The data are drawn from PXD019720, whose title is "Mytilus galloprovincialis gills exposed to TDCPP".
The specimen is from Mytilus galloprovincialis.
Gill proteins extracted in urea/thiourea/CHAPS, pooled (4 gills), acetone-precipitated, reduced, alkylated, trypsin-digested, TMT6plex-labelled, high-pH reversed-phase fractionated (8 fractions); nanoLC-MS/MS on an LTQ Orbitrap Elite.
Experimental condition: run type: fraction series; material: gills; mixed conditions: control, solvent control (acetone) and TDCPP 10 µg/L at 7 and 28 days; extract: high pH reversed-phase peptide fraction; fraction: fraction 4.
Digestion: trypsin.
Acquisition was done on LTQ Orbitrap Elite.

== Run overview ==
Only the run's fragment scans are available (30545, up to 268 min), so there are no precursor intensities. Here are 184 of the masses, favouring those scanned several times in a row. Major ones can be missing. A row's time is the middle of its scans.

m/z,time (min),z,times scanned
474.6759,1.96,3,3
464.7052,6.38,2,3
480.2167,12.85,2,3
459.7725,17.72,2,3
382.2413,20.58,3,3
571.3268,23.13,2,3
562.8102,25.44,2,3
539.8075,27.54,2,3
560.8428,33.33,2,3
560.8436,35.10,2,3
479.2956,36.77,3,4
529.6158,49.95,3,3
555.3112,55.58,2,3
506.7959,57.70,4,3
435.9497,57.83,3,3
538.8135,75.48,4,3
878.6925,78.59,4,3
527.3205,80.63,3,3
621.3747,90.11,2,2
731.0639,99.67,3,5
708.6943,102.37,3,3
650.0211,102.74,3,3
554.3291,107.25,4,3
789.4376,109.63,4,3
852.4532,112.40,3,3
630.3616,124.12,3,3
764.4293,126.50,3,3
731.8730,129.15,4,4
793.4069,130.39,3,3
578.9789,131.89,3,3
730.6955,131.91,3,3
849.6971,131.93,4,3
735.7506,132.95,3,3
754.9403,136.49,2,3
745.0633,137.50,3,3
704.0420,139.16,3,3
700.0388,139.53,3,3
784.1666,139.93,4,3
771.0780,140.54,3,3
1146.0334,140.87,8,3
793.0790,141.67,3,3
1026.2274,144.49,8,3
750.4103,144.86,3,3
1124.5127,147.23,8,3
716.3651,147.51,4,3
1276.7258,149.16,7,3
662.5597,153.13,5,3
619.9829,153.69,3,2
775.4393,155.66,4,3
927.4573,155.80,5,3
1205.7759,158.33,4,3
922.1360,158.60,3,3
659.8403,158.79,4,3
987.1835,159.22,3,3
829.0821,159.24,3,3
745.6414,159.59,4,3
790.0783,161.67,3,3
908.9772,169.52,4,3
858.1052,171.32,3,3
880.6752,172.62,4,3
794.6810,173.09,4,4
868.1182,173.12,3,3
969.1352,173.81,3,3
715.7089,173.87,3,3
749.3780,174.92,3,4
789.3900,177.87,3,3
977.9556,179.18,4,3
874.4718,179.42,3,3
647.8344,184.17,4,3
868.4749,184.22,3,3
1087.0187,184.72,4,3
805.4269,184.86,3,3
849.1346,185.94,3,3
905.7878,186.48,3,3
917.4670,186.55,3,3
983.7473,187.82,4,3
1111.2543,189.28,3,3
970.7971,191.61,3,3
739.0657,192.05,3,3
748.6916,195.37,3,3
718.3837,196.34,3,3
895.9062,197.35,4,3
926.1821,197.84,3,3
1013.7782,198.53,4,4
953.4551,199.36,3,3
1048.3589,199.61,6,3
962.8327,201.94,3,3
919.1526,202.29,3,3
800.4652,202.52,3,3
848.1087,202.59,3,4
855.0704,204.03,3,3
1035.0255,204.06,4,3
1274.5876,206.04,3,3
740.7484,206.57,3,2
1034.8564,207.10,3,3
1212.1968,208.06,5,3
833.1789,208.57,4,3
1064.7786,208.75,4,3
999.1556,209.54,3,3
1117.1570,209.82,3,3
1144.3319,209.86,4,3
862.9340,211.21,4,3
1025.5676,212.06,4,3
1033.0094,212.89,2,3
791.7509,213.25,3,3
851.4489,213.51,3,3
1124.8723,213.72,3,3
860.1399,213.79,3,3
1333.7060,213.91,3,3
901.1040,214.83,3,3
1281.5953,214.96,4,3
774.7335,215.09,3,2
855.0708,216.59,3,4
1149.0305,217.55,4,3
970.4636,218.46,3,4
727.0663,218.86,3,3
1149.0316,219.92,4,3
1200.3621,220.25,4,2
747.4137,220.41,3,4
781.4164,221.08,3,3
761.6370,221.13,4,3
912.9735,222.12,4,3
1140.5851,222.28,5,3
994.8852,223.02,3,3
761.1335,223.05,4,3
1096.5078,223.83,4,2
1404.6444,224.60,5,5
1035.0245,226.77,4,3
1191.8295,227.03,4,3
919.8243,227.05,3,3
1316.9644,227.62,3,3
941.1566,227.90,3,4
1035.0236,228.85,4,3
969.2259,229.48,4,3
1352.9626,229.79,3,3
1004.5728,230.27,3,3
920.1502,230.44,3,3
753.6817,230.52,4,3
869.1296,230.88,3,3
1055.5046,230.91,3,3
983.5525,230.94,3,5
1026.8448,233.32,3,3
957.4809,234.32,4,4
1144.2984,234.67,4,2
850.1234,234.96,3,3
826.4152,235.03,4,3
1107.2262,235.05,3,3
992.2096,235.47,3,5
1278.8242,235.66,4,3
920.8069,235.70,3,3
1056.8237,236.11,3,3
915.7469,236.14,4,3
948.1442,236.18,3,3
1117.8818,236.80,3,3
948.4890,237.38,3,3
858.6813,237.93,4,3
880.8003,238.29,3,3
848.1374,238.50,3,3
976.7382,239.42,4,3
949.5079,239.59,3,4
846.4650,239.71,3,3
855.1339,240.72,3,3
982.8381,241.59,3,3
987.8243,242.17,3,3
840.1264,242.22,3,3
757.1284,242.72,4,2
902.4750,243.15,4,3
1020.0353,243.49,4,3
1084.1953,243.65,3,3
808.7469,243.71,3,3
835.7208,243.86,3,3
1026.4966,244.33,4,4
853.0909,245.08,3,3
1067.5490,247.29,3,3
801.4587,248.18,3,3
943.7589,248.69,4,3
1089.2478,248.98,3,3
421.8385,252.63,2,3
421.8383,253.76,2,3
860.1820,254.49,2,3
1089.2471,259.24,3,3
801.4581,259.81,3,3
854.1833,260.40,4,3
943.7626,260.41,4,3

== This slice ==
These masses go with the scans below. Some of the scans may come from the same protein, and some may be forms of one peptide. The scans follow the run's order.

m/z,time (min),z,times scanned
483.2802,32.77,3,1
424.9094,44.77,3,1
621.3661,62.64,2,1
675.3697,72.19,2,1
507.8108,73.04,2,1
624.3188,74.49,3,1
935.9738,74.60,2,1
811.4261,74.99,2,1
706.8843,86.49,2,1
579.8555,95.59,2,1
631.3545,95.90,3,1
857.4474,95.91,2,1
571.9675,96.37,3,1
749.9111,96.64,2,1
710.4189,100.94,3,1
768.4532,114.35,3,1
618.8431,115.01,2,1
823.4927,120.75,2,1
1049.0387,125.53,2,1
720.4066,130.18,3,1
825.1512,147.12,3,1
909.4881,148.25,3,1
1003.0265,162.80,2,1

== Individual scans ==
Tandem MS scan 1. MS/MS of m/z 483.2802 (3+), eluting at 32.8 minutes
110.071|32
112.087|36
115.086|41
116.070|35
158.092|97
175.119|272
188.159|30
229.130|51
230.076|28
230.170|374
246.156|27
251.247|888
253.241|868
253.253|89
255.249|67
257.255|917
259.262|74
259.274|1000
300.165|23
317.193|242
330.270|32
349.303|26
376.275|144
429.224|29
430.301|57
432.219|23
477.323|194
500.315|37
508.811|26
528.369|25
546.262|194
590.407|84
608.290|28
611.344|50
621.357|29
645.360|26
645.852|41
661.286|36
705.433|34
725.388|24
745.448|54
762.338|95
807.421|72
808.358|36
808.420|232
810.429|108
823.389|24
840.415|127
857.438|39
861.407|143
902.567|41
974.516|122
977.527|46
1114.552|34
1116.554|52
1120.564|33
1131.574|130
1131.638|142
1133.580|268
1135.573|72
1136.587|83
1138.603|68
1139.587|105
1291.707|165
Leading candidate: [+229.1629]-K[+229.1629]VTDNDAAR
Confidence in the match: 0.99
Next best: none close
Source protein: DUF1772 domain-containing protein (MGAL_10B046894, A0A8B6G0D4)
Fragment ions: 112.087 is R-17 immonium; 158.092 is y1-17; 175.119 is y1; 229.130 is y2-17; 230.170 is tag ion; 246.156 is y2; 300.165 is y3-17; 317.193 is y3; 432.219 is y4; 508.811 is b5(2+); 546.262 is y5; 661.286 is y6; 762.338 is y7; 861.407 is y8; 902.567 is b4; 1131.638 is b6

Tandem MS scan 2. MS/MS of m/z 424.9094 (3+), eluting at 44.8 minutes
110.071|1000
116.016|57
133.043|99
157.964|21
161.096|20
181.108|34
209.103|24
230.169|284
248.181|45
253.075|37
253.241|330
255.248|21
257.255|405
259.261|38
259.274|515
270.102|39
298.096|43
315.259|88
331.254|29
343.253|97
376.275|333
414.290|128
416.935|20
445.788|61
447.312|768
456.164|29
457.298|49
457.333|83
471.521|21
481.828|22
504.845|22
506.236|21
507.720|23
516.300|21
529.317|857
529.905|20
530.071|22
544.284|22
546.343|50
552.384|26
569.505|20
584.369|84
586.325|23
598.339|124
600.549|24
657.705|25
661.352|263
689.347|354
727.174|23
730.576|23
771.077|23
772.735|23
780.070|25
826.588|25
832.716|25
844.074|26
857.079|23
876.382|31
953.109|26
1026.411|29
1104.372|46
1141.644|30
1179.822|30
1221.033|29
Leading candidate: [+229.1629]-LADC[+57.0215]HAK[+229.1629]
Confidence in the match: 0.99
Next best: none close
Source protein: Uncharacterized protein (MGAL_10B087800, A0A8B6HRU8)
Fragment ions: 110.071 is H immonium; 133.043 is C(cam) immonium; 181.108 is int HA-28; 209.103 is int HA; 230.169 is tag ion; 270.102 is int C[+57.0215]H-28; 298.096 is int C[+57.0215]H; 315.259 is a1; 343.253 is b1; 376.275 is y1; 414.290 is b2; 447.312 is y2; 529.317 is b3; 584.369 is y3; 661.352 is a4; 689.347 is b4

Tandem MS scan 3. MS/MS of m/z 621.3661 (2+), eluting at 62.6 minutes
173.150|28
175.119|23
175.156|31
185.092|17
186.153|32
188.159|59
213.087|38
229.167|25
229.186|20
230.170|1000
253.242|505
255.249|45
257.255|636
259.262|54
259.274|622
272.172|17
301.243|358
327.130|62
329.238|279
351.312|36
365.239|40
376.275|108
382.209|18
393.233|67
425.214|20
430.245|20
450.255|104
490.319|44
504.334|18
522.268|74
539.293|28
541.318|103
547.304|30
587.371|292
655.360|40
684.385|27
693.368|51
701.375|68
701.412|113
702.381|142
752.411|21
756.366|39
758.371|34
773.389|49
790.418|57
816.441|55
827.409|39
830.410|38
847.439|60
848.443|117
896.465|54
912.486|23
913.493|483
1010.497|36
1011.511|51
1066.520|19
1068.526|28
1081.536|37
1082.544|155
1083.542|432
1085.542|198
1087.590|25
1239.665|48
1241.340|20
Leading candidate: [+229.1629]-VPDNPNK[+229.1629]
Confidence in the match: 0.99
Next best: none close
Source protein: START domain-containing protein (MGAL_10B061317, A0A8B6H4U1)
Fragment ions: 230.170 is tag ion; 301.243 is a1; 327.130 is int PDN; 329.238 is b1; 376.275 is y1; 490.319 is y2; 541.318 is b3; 587.371 is y3; 655.360 is b4; 684.385 is y4-17; 701.412 is y4; 752.411 is b5; 816.441 is y5; 848.443 is b6-18; 896.465 is y6-17; 913.493 is y6

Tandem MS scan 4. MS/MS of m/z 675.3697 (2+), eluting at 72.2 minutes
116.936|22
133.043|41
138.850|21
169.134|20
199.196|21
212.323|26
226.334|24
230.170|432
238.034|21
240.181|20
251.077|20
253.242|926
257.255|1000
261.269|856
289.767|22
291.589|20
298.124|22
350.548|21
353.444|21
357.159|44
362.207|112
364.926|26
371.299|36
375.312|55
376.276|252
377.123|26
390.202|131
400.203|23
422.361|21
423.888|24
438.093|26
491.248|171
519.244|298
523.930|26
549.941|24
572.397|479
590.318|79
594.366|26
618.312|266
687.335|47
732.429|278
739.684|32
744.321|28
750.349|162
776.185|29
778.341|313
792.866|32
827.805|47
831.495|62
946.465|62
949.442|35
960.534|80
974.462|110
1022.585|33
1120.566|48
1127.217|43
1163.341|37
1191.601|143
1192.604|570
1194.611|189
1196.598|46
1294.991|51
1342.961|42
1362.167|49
Leading candidate: [+229.1629]-C[+57.0215]EVC[+57.0215]PVK[+229.1629]
Confidence in the match: 0.98
Next best: none close
Source protein: Tyrosine-protein kinase ephrin type A/B receptor-like domain-containing protein (MGAL_10B024072, A0A8B6FCM7)
Fragment ions: 133.043 is C(cam) immonium; 230.170 is tag ion; 357.159 is int VC[+57.0215]P; 362.207 is a1; 376.276 is y1; 390.202 is b1; 491.248 is a2; 519.244 is b2; 572.397 is y3; 590.318 is a3; 618.312 is b3; 732.429 is y4; 750.349 is a4; 778.341 is b4; 831.495 is y5; 946.465 is a6; 960.534 is y6; 974.462 is b6

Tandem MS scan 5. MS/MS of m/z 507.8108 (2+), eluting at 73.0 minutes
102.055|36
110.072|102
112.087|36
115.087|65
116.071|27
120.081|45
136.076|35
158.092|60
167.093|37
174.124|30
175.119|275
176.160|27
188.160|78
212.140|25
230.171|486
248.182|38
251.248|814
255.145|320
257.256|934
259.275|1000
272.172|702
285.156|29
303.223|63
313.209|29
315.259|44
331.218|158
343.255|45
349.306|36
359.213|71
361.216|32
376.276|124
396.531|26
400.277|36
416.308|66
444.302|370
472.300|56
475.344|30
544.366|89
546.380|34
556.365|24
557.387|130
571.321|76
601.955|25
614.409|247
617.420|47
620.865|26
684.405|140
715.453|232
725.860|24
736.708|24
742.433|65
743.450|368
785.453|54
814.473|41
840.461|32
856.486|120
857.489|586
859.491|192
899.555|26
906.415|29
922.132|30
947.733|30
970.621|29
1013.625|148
Leading candidate: [+229.1629]-TIIGEPR
Confidence in the match: 0.85
Next best: none close
Source protein: non-specific serine/threonine protein kinase (MGAL_10B007594, A0A8B6E3P0)
Fragment ions: 102.055 is E immonium; 112.087 is R-17 immonium; 158.092 is y1-17; 175.119 is y1; 230.171 is tag ion; 255.145 is y2-17; 272.172 is y2; 303.223 is a1; 331.218 is b1; 416.308 is a2; 444.302 is b2; 557.387 is b3; 571.321 is y5; 614.409 is b4; 684.405 is y6; 715.453 is a5; 743.450 is b5

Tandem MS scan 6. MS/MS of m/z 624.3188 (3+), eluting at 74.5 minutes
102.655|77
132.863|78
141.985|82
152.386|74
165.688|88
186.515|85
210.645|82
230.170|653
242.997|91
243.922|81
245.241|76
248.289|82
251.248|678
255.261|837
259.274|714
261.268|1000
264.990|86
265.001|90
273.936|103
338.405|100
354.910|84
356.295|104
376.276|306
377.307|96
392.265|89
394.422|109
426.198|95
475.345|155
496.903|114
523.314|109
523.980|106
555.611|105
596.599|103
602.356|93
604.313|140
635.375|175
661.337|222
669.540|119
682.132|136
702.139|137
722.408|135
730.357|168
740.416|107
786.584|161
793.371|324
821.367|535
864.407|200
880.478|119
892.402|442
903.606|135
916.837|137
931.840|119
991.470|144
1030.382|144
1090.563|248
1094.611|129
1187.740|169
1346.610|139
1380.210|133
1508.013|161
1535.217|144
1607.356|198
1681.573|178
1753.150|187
Leading candidate: [+229.1629]-ASTDGC[+57.0215]AVGTSC[+57.0215]VK[+229.1629]
Confidence in the match: 0.99
Next best: none close
Source protein: Uncharacterized protein (MGAL_10B087800, A0A8B6HRU8)
Fragment ions: 230.170 is tag ion; 376.276 is y1; 475.345 is y2; 604.313 is b4; 635.375 is y3; 661.337 is b5; 722.408 is y4; 793.371 is a6; 821.367 is b6; 864.407 is a7; 880.478 is y6; 892.402 is b7; 991.470 is b8

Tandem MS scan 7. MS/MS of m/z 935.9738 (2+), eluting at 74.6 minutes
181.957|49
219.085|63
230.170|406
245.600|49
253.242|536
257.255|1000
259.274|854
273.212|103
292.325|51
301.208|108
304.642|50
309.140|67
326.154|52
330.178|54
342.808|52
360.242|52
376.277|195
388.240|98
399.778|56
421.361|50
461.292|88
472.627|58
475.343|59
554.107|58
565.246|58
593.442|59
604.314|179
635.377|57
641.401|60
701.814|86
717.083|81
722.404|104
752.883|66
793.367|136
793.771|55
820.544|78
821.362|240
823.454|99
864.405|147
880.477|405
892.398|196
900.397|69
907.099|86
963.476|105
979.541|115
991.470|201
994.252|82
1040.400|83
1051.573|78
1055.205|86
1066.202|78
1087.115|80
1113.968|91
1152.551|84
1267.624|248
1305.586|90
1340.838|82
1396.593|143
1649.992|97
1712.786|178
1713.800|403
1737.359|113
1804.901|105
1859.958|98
The same neutral mass as scan 6, at another charge and at about the same time. Shared peaks include that scan's b6, b7, b8, y1, y2, y3, y4 and y6.
Leading candidate: [+229.1629]-ASTDGC[+57.0215]AVGTSC[+57.0215]VK[+229.1629]
Confidence in the match: 0.99
Next best: none close
Source protein: Uncharacterized protein (MGAL_10B087800, A0A8B6HRU8)
Fragment ions: 230.170 is tag ion; 273.212 is a1; 301.208 is b1; 360.242 is a2; 376.277 is y1; 388.240 is b2; 461.292 is a3; 475.343 is y2; 604.314 is b4; 635.377 is y3; 722.404 is y4; 793.367 is a6; 821.362 is b6; 823.454 is y5; 864.405 is a7; 880.477 is y6; 892.398 is b7; 963.476 is a8; 979.541 is y7; 991.470 is b8; 1267.624 is y10; 1396.593 is b12

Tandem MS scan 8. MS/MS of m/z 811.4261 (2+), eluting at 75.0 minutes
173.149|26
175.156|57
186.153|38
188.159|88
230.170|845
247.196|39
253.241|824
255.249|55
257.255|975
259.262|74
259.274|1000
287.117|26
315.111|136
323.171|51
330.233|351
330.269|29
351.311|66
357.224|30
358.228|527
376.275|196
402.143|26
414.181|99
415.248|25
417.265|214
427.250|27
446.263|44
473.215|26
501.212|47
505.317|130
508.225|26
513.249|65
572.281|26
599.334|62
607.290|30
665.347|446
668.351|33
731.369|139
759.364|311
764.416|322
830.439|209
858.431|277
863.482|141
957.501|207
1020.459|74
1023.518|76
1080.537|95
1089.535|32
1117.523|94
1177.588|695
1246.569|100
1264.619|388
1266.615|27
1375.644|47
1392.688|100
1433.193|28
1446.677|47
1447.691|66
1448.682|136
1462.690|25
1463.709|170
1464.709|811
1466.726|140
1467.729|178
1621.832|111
Leading candidate: [+229.1629]-QSPGC[+57.0215]VVC[+57.0215]EK[+229.1629]
Confidence in the match: 0.99
Next best: none close
Source protein: Tyrosine-protein kinase ephrin type A/B receptor-like domain-containing protein (MGAL_10B024072, A0A8B6FCM7)
Fragment ions: 230.170 is tag ion; 315.111 is int PGC[+57.0215]; 330.233 is a1; 358.228 is b1; 376.275 is y1; 402.143 is int SPGC[+57.0215]; 414.181 is int PGC[+57.0215]V; 417.265 is a2; 427.250 is b2-18; 505.317 is y2; 513.249 is int PGC[+57.0215]VV; 599.334 is b4; 665.347 is y3; 731.369 is a5; 759.364 is b5; 764.416 is y4; 830.439 is a6; 858.431 is b6; 863.482 is y5; 957.501 is b7; 1023.518 is y6; 1080.537 is y7; 1089.535 is a8; 1117.523 is b8; 1177.588 is y8; 1246.569 is b9; 1264.619 is y9; 1621.832 is precursor

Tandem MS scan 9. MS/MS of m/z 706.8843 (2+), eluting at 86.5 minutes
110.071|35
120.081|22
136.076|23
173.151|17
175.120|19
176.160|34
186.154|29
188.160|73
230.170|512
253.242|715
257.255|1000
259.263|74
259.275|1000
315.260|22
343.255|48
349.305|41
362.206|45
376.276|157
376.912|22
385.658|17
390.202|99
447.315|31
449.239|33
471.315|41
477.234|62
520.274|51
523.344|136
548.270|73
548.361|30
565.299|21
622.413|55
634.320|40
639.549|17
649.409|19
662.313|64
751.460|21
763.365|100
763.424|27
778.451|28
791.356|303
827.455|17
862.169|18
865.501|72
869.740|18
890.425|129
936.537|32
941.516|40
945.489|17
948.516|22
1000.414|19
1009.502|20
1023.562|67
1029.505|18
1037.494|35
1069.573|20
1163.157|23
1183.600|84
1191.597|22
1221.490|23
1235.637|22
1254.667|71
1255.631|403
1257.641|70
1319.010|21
Leading candidate: [+229.1629]-C[+57.0215]SANEVFK[+229.1629]
Confidence in the match: 0.99
Next best: none close
Source protein: Uncharacterized protein (MGAL_10B087800, A0A8B6HRU8)
Fragment ions: 120.081 is F immonium; 230.170 is tag ion; 362.206 is a1; 376.276 is y1; 390.202 is b1; 449.239 is a2; 477.234 is b2; 520.274 is a3; 523.344 is y2; 548.270 is b3; 622.413 is y3; 634.320 is a4; 662.313 is b4; 751.460 is y4; 763.365 is a5; 791.356 is b5; 865.501 is y5; 890.425 is b6; 936.537 is y6; 1009.502 is a7; 1023.562 is y7; 1037.494 is b7

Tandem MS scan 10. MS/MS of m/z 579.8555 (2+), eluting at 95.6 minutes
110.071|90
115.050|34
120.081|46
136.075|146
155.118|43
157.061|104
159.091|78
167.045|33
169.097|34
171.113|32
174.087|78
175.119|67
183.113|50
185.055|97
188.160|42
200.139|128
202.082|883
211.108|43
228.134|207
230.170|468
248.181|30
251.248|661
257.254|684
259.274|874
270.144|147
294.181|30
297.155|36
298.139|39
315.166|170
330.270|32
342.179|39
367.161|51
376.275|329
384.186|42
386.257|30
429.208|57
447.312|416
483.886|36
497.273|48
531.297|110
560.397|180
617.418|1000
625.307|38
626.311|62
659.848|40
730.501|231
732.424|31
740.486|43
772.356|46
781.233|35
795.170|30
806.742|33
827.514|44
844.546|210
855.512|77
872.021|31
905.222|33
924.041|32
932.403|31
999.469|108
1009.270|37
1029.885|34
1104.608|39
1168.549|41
Leading candidate: SNINIGLAK[+229.1629]
Confidence in the match: 0.99
Next best: none close
Source protein: Hemicentin (MGAL_10B039176, A0A8B6HCL2)
Fragment ions: 171.113 is int IG; 174.087 is a2; 185.055 is b2-17; 200.139 is int NI-28; 202.082 is b2; 228.134 is int NI; 230.170 is tag ion; 297.155 is b3-18; 298.139 is b3-17; 315.166 is b3; 342.179 is int NIN; 376.275 is y1; 429.208 is b4; 447.312 is y2; 560.397 is y3; 617.418 is y4; 730.501 is y5; 827.514 is y6-17; 844.546 is y6

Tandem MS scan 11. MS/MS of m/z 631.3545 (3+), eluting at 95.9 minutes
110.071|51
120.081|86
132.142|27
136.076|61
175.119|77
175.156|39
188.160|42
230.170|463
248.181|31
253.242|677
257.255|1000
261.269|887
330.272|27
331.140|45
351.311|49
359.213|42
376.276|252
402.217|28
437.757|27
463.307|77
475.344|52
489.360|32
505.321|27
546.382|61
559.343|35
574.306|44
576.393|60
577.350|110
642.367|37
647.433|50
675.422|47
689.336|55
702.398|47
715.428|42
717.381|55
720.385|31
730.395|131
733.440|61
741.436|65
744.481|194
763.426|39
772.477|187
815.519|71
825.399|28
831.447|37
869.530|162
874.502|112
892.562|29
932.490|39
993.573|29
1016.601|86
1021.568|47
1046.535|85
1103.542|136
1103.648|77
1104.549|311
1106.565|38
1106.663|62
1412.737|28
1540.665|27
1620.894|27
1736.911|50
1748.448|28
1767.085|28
Leading candidate: [+229.1629]-TQN[+0.9840]GVTTNIGVGSGK[+229.1629]
Confidence in the match: 0.85
Next best: none close
Source protein: Hemicentin (MGAL_10B039176, A0A8B6HCL2)
Fragment ions: 230.170 is tag ion; 376.276 is y1; 559.343 is y4-18; 574.306 is b3; 577.350 is y4; 702.398 is a5; 715.428 is y6-18; 730.395 is b5; 733.440 is y6; 831.447 is b6; 932.490 is b7; 1046.535 is b8

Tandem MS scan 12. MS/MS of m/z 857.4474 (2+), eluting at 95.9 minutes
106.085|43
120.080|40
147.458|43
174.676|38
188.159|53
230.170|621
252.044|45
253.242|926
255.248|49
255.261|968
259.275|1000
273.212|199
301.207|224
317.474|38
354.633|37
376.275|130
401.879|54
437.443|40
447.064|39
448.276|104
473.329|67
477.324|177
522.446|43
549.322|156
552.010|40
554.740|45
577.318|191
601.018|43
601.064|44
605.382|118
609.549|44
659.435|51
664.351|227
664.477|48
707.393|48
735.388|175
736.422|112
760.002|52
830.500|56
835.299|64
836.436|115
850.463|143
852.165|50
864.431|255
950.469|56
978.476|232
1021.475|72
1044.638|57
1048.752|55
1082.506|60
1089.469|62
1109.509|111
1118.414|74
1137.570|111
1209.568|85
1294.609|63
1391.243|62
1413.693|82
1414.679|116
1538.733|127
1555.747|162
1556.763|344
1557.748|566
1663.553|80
Leading candidate: [+229.1629]-AFESAENMQTK[+229.1629]
Confidence in the match: 0.99
Next best: none close
Source protein: Glutathione S-transferase (MGAL_10B042875, A0A8B6BF20)
Fragment ions: 120.080 is F immonium; 230.170 is tag ion; 273.212 is a1; 301.207 is b1; 376.275 is y1; 448.276 is b2; 477.324 is y2; 549.322 is a3; 577.318 is b3; 605.382 is y3; 664.351 is b4; 707.393 is a5; 735.388 is b5; 736.422 is y4; 836.436 is a6; 850.463 is y5; 864.431 is b6; 978.476 is b7; 1109.509 is b8; 1137.570 is y8; 1413.693 is y10

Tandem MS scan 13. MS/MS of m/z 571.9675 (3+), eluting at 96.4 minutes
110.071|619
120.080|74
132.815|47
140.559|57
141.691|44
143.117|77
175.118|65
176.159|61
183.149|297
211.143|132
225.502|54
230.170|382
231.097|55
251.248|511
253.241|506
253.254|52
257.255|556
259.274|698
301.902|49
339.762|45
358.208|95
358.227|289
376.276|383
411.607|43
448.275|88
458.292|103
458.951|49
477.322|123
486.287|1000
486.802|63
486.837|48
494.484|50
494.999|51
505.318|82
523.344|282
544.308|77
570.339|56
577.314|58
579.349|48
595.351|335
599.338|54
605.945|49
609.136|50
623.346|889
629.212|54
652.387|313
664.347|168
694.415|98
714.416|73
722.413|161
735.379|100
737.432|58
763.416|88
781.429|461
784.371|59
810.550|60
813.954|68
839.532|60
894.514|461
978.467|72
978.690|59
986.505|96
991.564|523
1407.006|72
Same neutral mass as scan 12, in a different charge state and at about the same time. Shared peaks include that scan's b2, b3, b4, b5, b7, y1 and y2.
Leading candidate: [+229.1629]-AFESAENMQTK[+229.1629]
Confidence in the match: 0.90
Next best: none close
Source protein: Glutathione S-transferase (MGAL_10B042875, A0A8B6BF20)
Fragment ions: 120.080 is F immonium; 230.170 is tag ion; 376.276 is y1; 448.275 is b2; 477.322 is y2; 577.314 is b3; 664.347 is b4; 735.379 is b5; 978.467 is b7
Probable second peptide in the scan: [+229.1629]-QQHVPLEEFK[+229.1629] (3+), giving 486.287 is b2; 523.344 is y2; 623.346 is b3; 652.387 is y3; 722.413 is b4; 781.429 is y4; 894.514 is y5; 991.564 is y6

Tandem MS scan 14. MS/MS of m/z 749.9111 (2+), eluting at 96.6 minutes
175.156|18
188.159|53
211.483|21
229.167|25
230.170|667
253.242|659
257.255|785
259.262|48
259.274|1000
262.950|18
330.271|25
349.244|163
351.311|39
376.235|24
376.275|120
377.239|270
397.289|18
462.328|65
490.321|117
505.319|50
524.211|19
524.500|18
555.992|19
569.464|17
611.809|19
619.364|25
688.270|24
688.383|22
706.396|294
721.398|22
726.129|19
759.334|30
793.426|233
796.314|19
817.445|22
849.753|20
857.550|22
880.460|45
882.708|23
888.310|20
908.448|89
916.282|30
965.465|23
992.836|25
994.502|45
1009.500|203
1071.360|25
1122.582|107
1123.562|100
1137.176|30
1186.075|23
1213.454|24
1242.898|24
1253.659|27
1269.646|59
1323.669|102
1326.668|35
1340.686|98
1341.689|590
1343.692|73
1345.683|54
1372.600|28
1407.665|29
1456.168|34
Leading candidate: [+229.1629]-FITDSSNEK[+229.1629]
Confidence in the match: 0.99
Next best: none close
Source protein: Uncharacterized protein (MGAL_10B087800, A0A8B6HRU8)
Fragment ions: 230.170 is tag ion; 349.244 is a1; 376.275 is y1; 377.239 is b1; 462.328 is a2; 490.321 is b2; 505.319 is y2; 619.364 is y3; 688.383 is b4-18; 706.396 is b4; 793.426 is b5; 880.460 is b6; 908.448 is y6; 994.502 is b7; 1009.500 is y7; 1122.582 is y8

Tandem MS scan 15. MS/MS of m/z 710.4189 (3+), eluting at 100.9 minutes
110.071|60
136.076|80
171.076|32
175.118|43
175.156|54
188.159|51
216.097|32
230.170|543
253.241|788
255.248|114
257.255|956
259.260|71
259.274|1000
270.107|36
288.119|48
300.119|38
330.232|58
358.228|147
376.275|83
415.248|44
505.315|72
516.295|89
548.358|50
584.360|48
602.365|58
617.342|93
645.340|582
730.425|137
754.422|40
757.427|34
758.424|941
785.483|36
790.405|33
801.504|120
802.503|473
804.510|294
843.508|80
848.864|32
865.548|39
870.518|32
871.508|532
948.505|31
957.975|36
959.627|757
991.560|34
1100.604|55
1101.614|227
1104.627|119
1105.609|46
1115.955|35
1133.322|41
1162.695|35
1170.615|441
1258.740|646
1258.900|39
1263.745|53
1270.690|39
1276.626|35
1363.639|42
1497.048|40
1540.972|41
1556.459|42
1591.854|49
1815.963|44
Leading candidate: [+229.1629]-QGTELIPSDPK[+229.1629]EK[+229.1629]
Confidence in the match: 0.99
Next best: none close
Source protein: Glutathione S-transferase (MGAL_10B042875, A0A8B6BF20)
Fragment ions: 230.170 is tag ion; 270.107 is int GTE-18; 288.119 is int GTE; 300.119 is int PSD; 330.232 is a1; 358.228 is b1; 376.275 is y1; 415.248 is b2; 505.315 is y2; 516.295 is b3; 584.360 is int PK[+229.1629]E; 617.342 is a4; 645.340 is b4; 730.425 is a5; 758.424 is b5; 843.508 is a6; 871.508 is b6; 959.627 is y4; 1170.615 is b9; 1258.740 is y7

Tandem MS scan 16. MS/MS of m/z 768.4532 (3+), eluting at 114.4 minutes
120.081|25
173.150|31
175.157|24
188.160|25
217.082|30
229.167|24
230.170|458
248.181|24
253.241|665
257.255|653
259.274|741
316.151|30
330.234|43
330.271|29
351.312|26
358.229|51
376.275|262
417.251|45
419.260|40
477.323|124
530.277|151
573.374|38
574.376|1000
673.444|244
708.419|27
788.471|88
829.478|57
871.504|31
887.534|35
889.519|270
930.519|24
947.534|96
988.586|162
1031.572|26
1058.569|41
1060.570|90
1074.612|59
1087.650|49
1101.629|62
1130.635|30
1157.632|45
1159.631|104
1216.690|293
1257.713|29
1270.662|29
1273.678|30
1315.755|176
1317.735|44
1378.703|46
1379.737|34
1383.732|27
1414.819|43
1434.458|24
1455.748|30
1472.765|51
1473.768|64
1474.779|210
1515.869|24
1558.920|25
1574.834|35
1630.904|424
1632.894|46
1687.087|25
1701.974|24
Leading candidate: [+229.1629]-QGDK[+229.1629]VTEVVTDVPTK[+229.1629]
Confidence in the match: 0.99
Next best: none close
Source protein: Copper transport protein ATOX1 (MGAL_10B009303, A0A8B6D2Y5)
Fragment ions: 217.082 is int TD; 230.170 is tag ion; 316.151 is int VTD; 330.234 is a1; 358.229 is b1; 376.275 is y1; 477.323 is y2; 530.277 is b3; 574.376 is y3; 673.444 is y4; 788.471 is y5; 871.504 is y6-18; 887.534 is b4; 889.519 is y6; 988.586 is y7; 1087.650 is b6; 1216.690 is b7; 1315.755 is b8; 1317.735 is y10; 1414.819 is b9; 1515.869 is b10; 1630.904 is b11

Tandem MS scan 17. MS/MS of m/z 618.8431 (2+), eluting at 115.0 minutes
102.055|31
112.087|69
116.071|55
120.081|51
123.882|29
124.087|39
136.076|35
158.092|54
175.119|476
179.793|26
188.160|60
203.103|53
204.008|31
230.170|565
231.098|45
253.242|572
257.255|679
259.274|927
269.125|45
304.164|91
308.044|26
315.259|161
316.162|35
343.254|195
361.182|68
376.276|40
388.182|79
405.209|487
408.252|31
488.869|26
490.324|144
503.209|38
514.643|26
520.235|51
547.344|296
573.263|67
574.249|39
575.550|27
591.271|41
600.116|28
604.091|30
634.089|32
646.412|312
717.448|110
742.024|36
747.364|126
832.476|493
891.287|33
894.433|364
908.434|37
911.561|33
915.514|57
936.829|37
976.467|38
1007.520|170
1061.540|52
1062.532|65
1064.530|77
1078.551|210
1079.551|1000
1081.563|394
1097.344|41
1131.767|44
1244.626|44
Leading candidate: [+229.1629]-LFGVADTER
Confidence in the match: 0.99
Next best: none close
Source protein: Uncharacterized protein (MGAL_10B087800, A0A8B6HRU8)
Fragment ions: 102.055 is E immonium; 112.087 is R-17 immonium; 120.081 is F immonium; 158.092 is y1-17; 175.119 is y1; 230.170 is tag ion; 304.164 is y2; 315.259 is a1; 343.254 is b1; 388.182 is y3-17; 405.209 is y3; 490.324 is b2; 503.209 is y4-17; 520.235 is y4; 547.344 is b3; 573.263 is y5-18; 574.249 is y5-17; 591.271 is y5; 646.412 is b4; 717.448 is b5; 747.364 is y7; 832.476 is b6; 894.433 is y8; 915.514 is b7-18

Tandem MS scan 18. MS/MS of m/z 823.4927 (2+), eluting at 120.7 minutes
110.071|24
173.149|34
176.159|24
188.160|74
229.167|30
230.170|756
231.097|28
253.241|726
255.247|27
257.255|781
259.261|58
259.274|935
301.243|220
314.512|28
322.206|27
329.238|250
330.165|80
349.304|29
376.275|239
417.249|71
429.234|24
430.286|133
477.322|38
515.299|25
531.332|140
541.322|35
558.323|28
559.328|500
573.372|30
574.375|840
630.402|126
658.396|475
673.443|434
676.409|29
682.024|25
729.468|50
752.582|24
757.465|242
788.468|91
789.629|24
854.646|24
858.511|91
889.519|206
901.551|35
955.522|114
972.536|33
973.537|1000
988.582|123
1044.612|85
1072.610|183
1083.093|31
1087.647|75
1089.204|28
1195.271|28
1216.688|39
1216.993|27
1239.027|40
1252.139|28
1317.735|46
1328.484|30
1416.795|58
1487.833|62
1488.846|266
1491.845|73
Relative to scan 16, this peptide measures about 657.37 Da lighter. The peaks in common include that scan's y1, y2, y3, y4, y5, y6, y7 and y10. Shifted by that mass: scan 16's b6 to 430.286 (b2 here), b7 to 559.328 (b3 here), b8 to 658.396 (b4 here), b9 to 757.465 (b5 here), b10 to 858.511 (b6 here).
Leading candidate: [+229.1629]-VTEVVTDVPTK[+229.1629]
Confidence in the match: 0.99
Next best: none close
Source protein: Copper transport protein ATOX1 (MGAL_10B009303, A0A8B6D2Y5)
Fragment ions: 230.170 is tag ion; 231.097 is int TE; 301.243 is a1; 329.238 is b1; 330.165 is int TEV; 376.275 is y1; 429.234 is int TEVV; 430.286 is b2; 477.322 is y2; 531.332 is a3; 541.322 is b3-18; 559.328 is b3; 574.375 is y3; 630.402 is a4; 658.396 is b4; 673.443 is y4; 729.468 is a5; 757.465 is b5; 788.468 is y5; 858.511 is b6; 889.519 is y6; 955.522 is b7-18; 973.537 is b7; 988.582 is y7; 1044.612 is a8; 1072.610 is b8; 1087.647 is y8; 1216.688 is y9; 1317.735 is y10

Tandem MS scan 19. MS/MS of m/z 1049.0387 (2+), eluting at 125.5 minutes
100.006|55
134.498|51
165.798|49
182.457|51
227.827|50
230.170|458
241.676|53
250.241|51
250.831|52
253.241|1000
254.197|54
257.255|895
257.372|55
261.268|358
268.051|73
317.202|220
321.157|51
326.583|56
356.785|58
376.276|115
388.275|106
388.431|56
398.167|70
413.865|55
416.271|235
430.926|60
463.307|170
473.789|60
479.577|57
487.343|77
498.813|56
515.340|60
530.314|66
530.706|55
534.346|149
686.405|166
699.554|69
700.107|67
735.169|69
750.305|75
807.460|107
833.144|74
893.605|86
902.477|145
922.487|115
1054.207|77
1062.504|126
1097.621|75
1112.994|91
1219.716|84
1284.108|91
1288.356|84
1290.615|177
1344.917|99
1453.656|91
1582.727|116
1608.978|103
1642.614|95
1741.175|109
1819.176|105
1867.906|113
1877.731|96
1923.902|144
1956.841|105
Leading candidate: [+229.1629]-SVVGNTDC[+57.0215]IDC[+57.0215]IASK[+229.1629]
Confidence in the match: 0.99
Next best: none close
Source protein: Tyrosine-protein kinase ephrin type A/B receptor-like domain-containing protein (MGAL_10B024072, A0A8B6FCM7)
Fragment ions: 230.170 is tag ion; 317.202 is b1; 376.276 is y1; 388.275 is a2; 416.271 is b2; 463.307 is y2; 487.343 is a3; 515.340 is b3; 534.346 is y3; 686.405 is b5; 807.460 is y5; 902.477 is b7; 922.487 is y6; 1062.504 is b8; 1290.615 is b10; 1582.727 is y12

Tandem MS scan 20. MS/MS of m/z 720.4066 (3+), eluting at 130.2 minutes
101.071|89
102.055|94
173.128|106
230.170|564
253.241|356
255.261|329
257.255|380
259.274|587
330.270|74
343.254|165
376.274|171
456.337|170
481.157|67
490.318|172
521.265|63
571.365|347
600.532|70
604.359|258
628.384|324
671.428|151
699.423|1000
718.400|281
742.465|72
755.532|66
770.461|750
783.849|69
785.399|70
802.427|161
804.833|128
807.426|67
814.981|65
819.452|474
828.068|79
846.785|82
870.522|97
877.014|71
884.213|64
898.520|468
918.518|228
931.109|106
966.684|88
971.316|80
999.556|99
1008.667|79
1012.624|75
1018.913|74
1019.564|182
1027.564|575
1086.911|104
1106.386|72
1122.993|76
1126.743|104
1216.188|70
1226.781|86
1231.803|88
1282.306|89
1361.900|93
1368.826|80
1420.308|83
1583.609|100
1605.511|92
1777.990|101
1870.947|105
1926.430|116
Leading candidate: [+229.1629]-IIN[+0.9840]GAAQEITVTNNNK[+229.1629]
Confidence in the match: 0.99
Next best: none close
Source protein: Hemicentin (MGAL_10B039176, A0A8B6HCL2)
Fragment ions: 101.071 is Q immonium; 102.055 is E immonium; 230.170 is tag ion; 343.254 is b1; 376.274 is y1; 456.337 is b2; 490.318 is y2; 571.365 is b3; 604.359 is y3; 628.384 is b4; 671.428 is a5; 699.423 is b5; 718.400 is y4; 742.465 is a6; 770.461 is b6; 802.427 is y5-17; 819.452 is y5; 870.522 is a7; 898.520 is b7; 918.518 is y6; 1019.564 is y7; 1027.564 is b8

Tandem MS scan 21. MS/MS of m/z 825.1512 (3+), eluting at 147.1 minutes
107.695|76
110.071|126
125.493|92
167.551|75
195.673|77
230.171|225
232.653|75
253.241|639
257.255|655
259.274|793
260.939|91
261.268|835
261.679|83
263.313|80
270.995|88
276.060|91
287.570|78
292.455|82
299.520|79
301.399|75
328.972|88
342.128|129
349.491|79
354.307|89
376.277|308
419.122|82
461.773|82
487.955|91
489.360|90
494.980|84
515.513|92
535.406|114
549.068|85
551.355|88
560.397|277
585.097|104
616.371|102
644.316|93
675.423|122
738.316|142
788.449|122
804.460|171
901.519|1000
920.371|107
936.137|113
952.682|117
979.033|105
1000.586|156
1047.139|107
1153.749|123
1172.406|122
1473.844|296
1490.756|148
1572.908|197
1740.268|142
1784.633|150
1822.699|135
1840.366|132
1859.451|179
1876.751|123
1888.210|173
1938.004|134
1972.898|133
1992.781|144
Leading candidate: [+229.1629]-SLK[+229.1629]ESEVLEVPEDALK[+229.1629]
Confidence in the match: 0.99
Next best: none close
Source protein: La-related protein 1 (MGAL_10B061998, A0A8B6CGM4)
Fragment ions: 230.171 is tag ion; 342.128 is int PED; 376.277 is y1; 489.360 is y2; 560.397 is y3; 616.371 is b7(2+); 675.423 is y4; 804.460 is y5; 901.519 is y6; 1000.586 is y7; 1473.844 is b9; 1572.908 is b10

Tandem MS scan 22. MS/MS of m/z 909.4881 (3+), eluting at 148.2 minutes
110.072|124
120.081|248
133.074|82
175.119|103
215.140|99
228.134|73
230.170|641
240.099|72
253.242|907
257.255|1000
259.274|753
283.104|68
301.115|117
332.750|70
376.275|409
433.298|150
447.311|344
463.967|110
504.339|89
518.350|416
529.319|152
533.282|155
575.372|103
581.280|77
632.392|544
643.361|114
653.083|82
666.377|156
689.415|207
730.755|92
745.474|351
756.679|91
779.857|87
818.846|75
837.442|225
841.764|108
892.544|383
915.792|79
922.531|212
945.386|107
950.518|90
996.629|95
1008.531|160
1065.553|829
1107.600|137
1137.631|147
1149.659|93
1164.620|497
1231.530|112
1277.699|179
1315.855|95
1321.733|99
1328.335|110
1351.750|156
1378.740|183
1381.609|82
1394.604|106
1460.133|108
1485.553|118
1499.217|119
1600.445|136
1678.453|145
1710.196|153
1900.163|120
Leading candidate: [+229.1629]-LGEH[+57.0215]NIDVLEGNEQFINAAK[+229.1629]
Confidence in the match: 0.30
Next best: none close
Source protein: Trypsin (P00761, Sus scrofa), a common contaminant, if the peptide is right
Fragment ions: 110.072 is H immonium; 120.081 is F immonium; 230.170 is tag ion; 283.104 is int EGN-18; 301.115 is int EGN; 376.275 is y1; 447.311 is y2; 518.350 is y3; 529.319 is b3; 533.282 is b7(2+); 632.392 is y4; 745.474 is y5; 837.442 is b5; 892.544 is y6; 922.531 is a6; 950.518 is b6; 1065.553 is b7; 1164.620 is b8; 1277.699 is b9

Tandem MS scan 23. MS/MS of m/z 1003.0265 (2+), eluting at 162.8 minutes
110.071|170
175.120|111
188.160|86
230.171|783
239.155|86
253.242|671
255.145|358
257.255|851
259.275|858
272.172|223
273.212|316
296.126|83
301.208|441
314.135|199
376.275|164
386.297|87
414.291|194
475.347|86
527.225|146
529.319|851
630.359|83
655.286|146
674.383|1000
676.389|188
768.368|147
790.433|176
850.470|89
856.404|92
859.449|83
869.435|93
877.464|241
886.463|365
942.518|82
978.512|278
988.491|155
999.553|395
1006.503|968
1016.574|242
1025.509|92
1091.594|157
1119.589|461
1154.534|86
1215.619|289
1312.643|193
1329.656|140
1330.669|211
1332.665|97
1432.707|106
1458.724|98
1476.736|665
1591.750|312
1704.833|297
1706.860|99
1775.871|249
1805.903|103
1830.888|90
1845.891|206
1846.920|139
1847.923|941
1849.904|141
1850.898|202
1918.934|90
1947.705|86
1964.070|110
Leading candidate: [+229.1629]-ALDFNSEIPDTLTSPR
Confidence in the match: 0.99
Next best: none close
Source protein: Uncharacterized protein (MGAL_10B087800, A0A8B6HRU8)
Fragment ions: 175.120 is y1; 230.171 is tag ion; 255.145 is y2-17; 272.172 is y2; 273.212 is a1; 296.126 is int PDT-18; 301.208 is b1; 314.135 is int PDT; 386.297 is a2; 414.291 is b2; 529.319 is b3; 674.383 is y6; 676.389 is b4; 790.433 is b5; 859.449 is b6-18; 869.435 is y8-17; 877.464 is b6; 886.463 is y8; 978.512 is a7; 988.491 is b7-18; 999.553 is y9; 1006.503 is b7; 1091.594 is a8; 1119.589 is b8; 1215.619 is y11; 1312.643 is y12-17; 1329.656 is y12; 1330.669 is y12 isotope; 1432.707 is b11; 1458.724 is y13-18; 1476.736 is y13; 1591.750 is y14; 1704.833 is y15

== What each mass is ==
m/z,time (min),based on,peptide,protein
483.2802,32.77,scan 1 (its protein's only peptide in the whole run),[+229.1629]-K[+229.1629]VTDNDAAR,DUF1772 domain-containing protein (A0A8B6G0D4) (rests on one peptide)
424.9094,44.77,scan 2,[+229.1629]-LADC[+57.0215]HAK[+229.1629],Uncharacterized protein (A0A8B6HRU8)
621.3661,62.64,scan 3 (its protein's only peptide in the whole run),[+229.1629]-VPDNPNK[+229.1629],START domain-containing protein (A0A8B6H4U1) (rests on one peptide)
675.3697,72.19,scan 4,[+229.1629]-C[+57.0215]EVC[+57.0215]PVK[+229.1629],Tyrosine-protein kinase ephrin type A/B receptor-like domain-containing protein (A0A8B6FCM7)
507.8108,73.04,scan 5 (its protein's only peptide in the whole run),[+229.1629]-TIIGEPR,non-specific serine/threonine protein kinase (A0A8B6E3P0) (rests on one peptide)
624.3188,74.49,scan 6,[+229.1629]-ASTDGC[+57.0215]AVGTSC[+57.0215]VK[+229.1629],Uncharacterized protein (A0A8B6HRU8)
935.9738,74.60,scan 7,[+229.1629]-ASTDGC[+57.0215]AVGTSC[+57.0215]VK[+229.1629],Uncharacterized protein (A0A8B6HRU8)
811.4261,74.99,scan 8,[+229.1629]-QSPGC[+57.0215]VVC[+57.0215]EK[+229.1629],Tyrosine-protein kinase ephrin type A/B receptor-like domain-containing protein (A0A8B6FCM7)
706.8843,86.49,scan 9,[+229.1629]-C[+57.0215]SANEVFK[+229.1629],Uncharacterized protein (A0A8B6HRU8)
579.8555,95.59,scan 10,SNINIGLAK[+229.1629],Hemicentin (A0A8B6HCL2)
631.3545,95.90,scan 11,[+229.1629]-TQN[+0.9840]GVTTNIGVGSGK[+229.1629],Hemicentin (A0A8B6HCL2)
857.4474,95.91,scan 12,[+229.1629]-AFESAENMQTK[+229.1629],Glutathione S-transferase (A0A8B6BF20)
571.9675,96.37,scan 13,[+229.1629]-AFESAENMQTK[+229.1629],Glutathione S-transferase (A0A8B6BF20)
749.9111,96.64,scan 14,[+229.1629]-FITDSSNEK[+229.1629],Uncharacterized protein (A0A8B6HRU8)
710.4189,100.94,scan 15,[+229.1629]-QGTELIPSDPK[+229.1629]EK[+229.1629],Glutathione S-transferase (A0A8B6BF20)
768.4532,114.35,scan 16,[+229.1629]-QGDK[+229.1629]VTEVVTDVPTK[+229.1629],Copper transport protein ATOX1 (A0A8B6D2Y5)
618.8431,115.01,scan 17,[+229.1629]-LFGVADTER,Uncharacterized protein (A0A8B6HRU8)
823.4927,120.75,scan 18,[+229.1629]-VTEVVTDVPTK[+229.1629],Copper transport protein ATOX1 (A0A8B6D2Y5)
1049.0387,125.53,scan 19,[+229.1629]-SVVGNTDC[+57.0215]IDC[+57.0215]IASK[+229.1629],Tyrosine-protein kinase ephrin type A/B receptor-like domain-containing protein (A0A8B6FCM7)
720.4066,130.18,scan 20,[+229.1629]-IIN[+0.9840]GAAQEITVTNNNK[+229.1629],Hemicentin (A0A8B6HCL2)
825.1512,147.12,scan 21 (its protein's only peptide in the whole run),[+229.1629]-SLK[+229.1629]ESEVLEVPEDALK[+229.1629],La-related protein 1 (A0A8B6CGM4) (rests on one peptide)
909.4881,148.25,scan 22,[+229.1629]-LGEH[+57.0215]NIDVLEGNEQFINAAK[+229.1629] (only a guess),"Trypsin (P00761) of Sus scrofa, a contaminant, if the peptide is right"
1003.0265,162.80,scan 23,[+229.1629]-ALDFNSEIPDTLTSPR,Uncharacterized protein (A0A8B6HRU8)

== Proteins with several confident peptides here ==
- Scans 2, 6, 7, 9, 14, 17 and 23: 6 peptides of Uncharacterized protein (MGAL_10B087800, A0A8B6HRU8). These scans cover residues 39-47, 298-306, 1665-1671, 2119-2126, 2615-2630 and 2657-2670 of its 2948 residues.
- Scans 4, 8 and 19: 3 peptides of Tyrosine-protein kinase ephrin type A/B receptor-like domain-containing protein (MGAL_10B024072, A0A8B6FCM7). These scans cover residues 21-27, 31-45 and 179-188 of its 377 residues.
- Scans 10, 11 and 20: 3 peptides of Hemicentin (MGAL_10B039176, A0A8B6HCL2). These scans cover residues 1579-1593, 1988-1996 and 3385-3400 of its 4279 residues.
- Scans 12, 13 and 15: 2 peptides of Glutathione S-transferase (MGAL_10B042875, A0A8B6BF20). These scans cover residues 82-94 and 101-111 of its 228 residues.
- Scans 16 and 18: 2 peptides of Copper transport protein ATOX1 (MGAL_10B009303, A0A8B6D2Y5). These scans cover residues 27-41 of its 70 residues.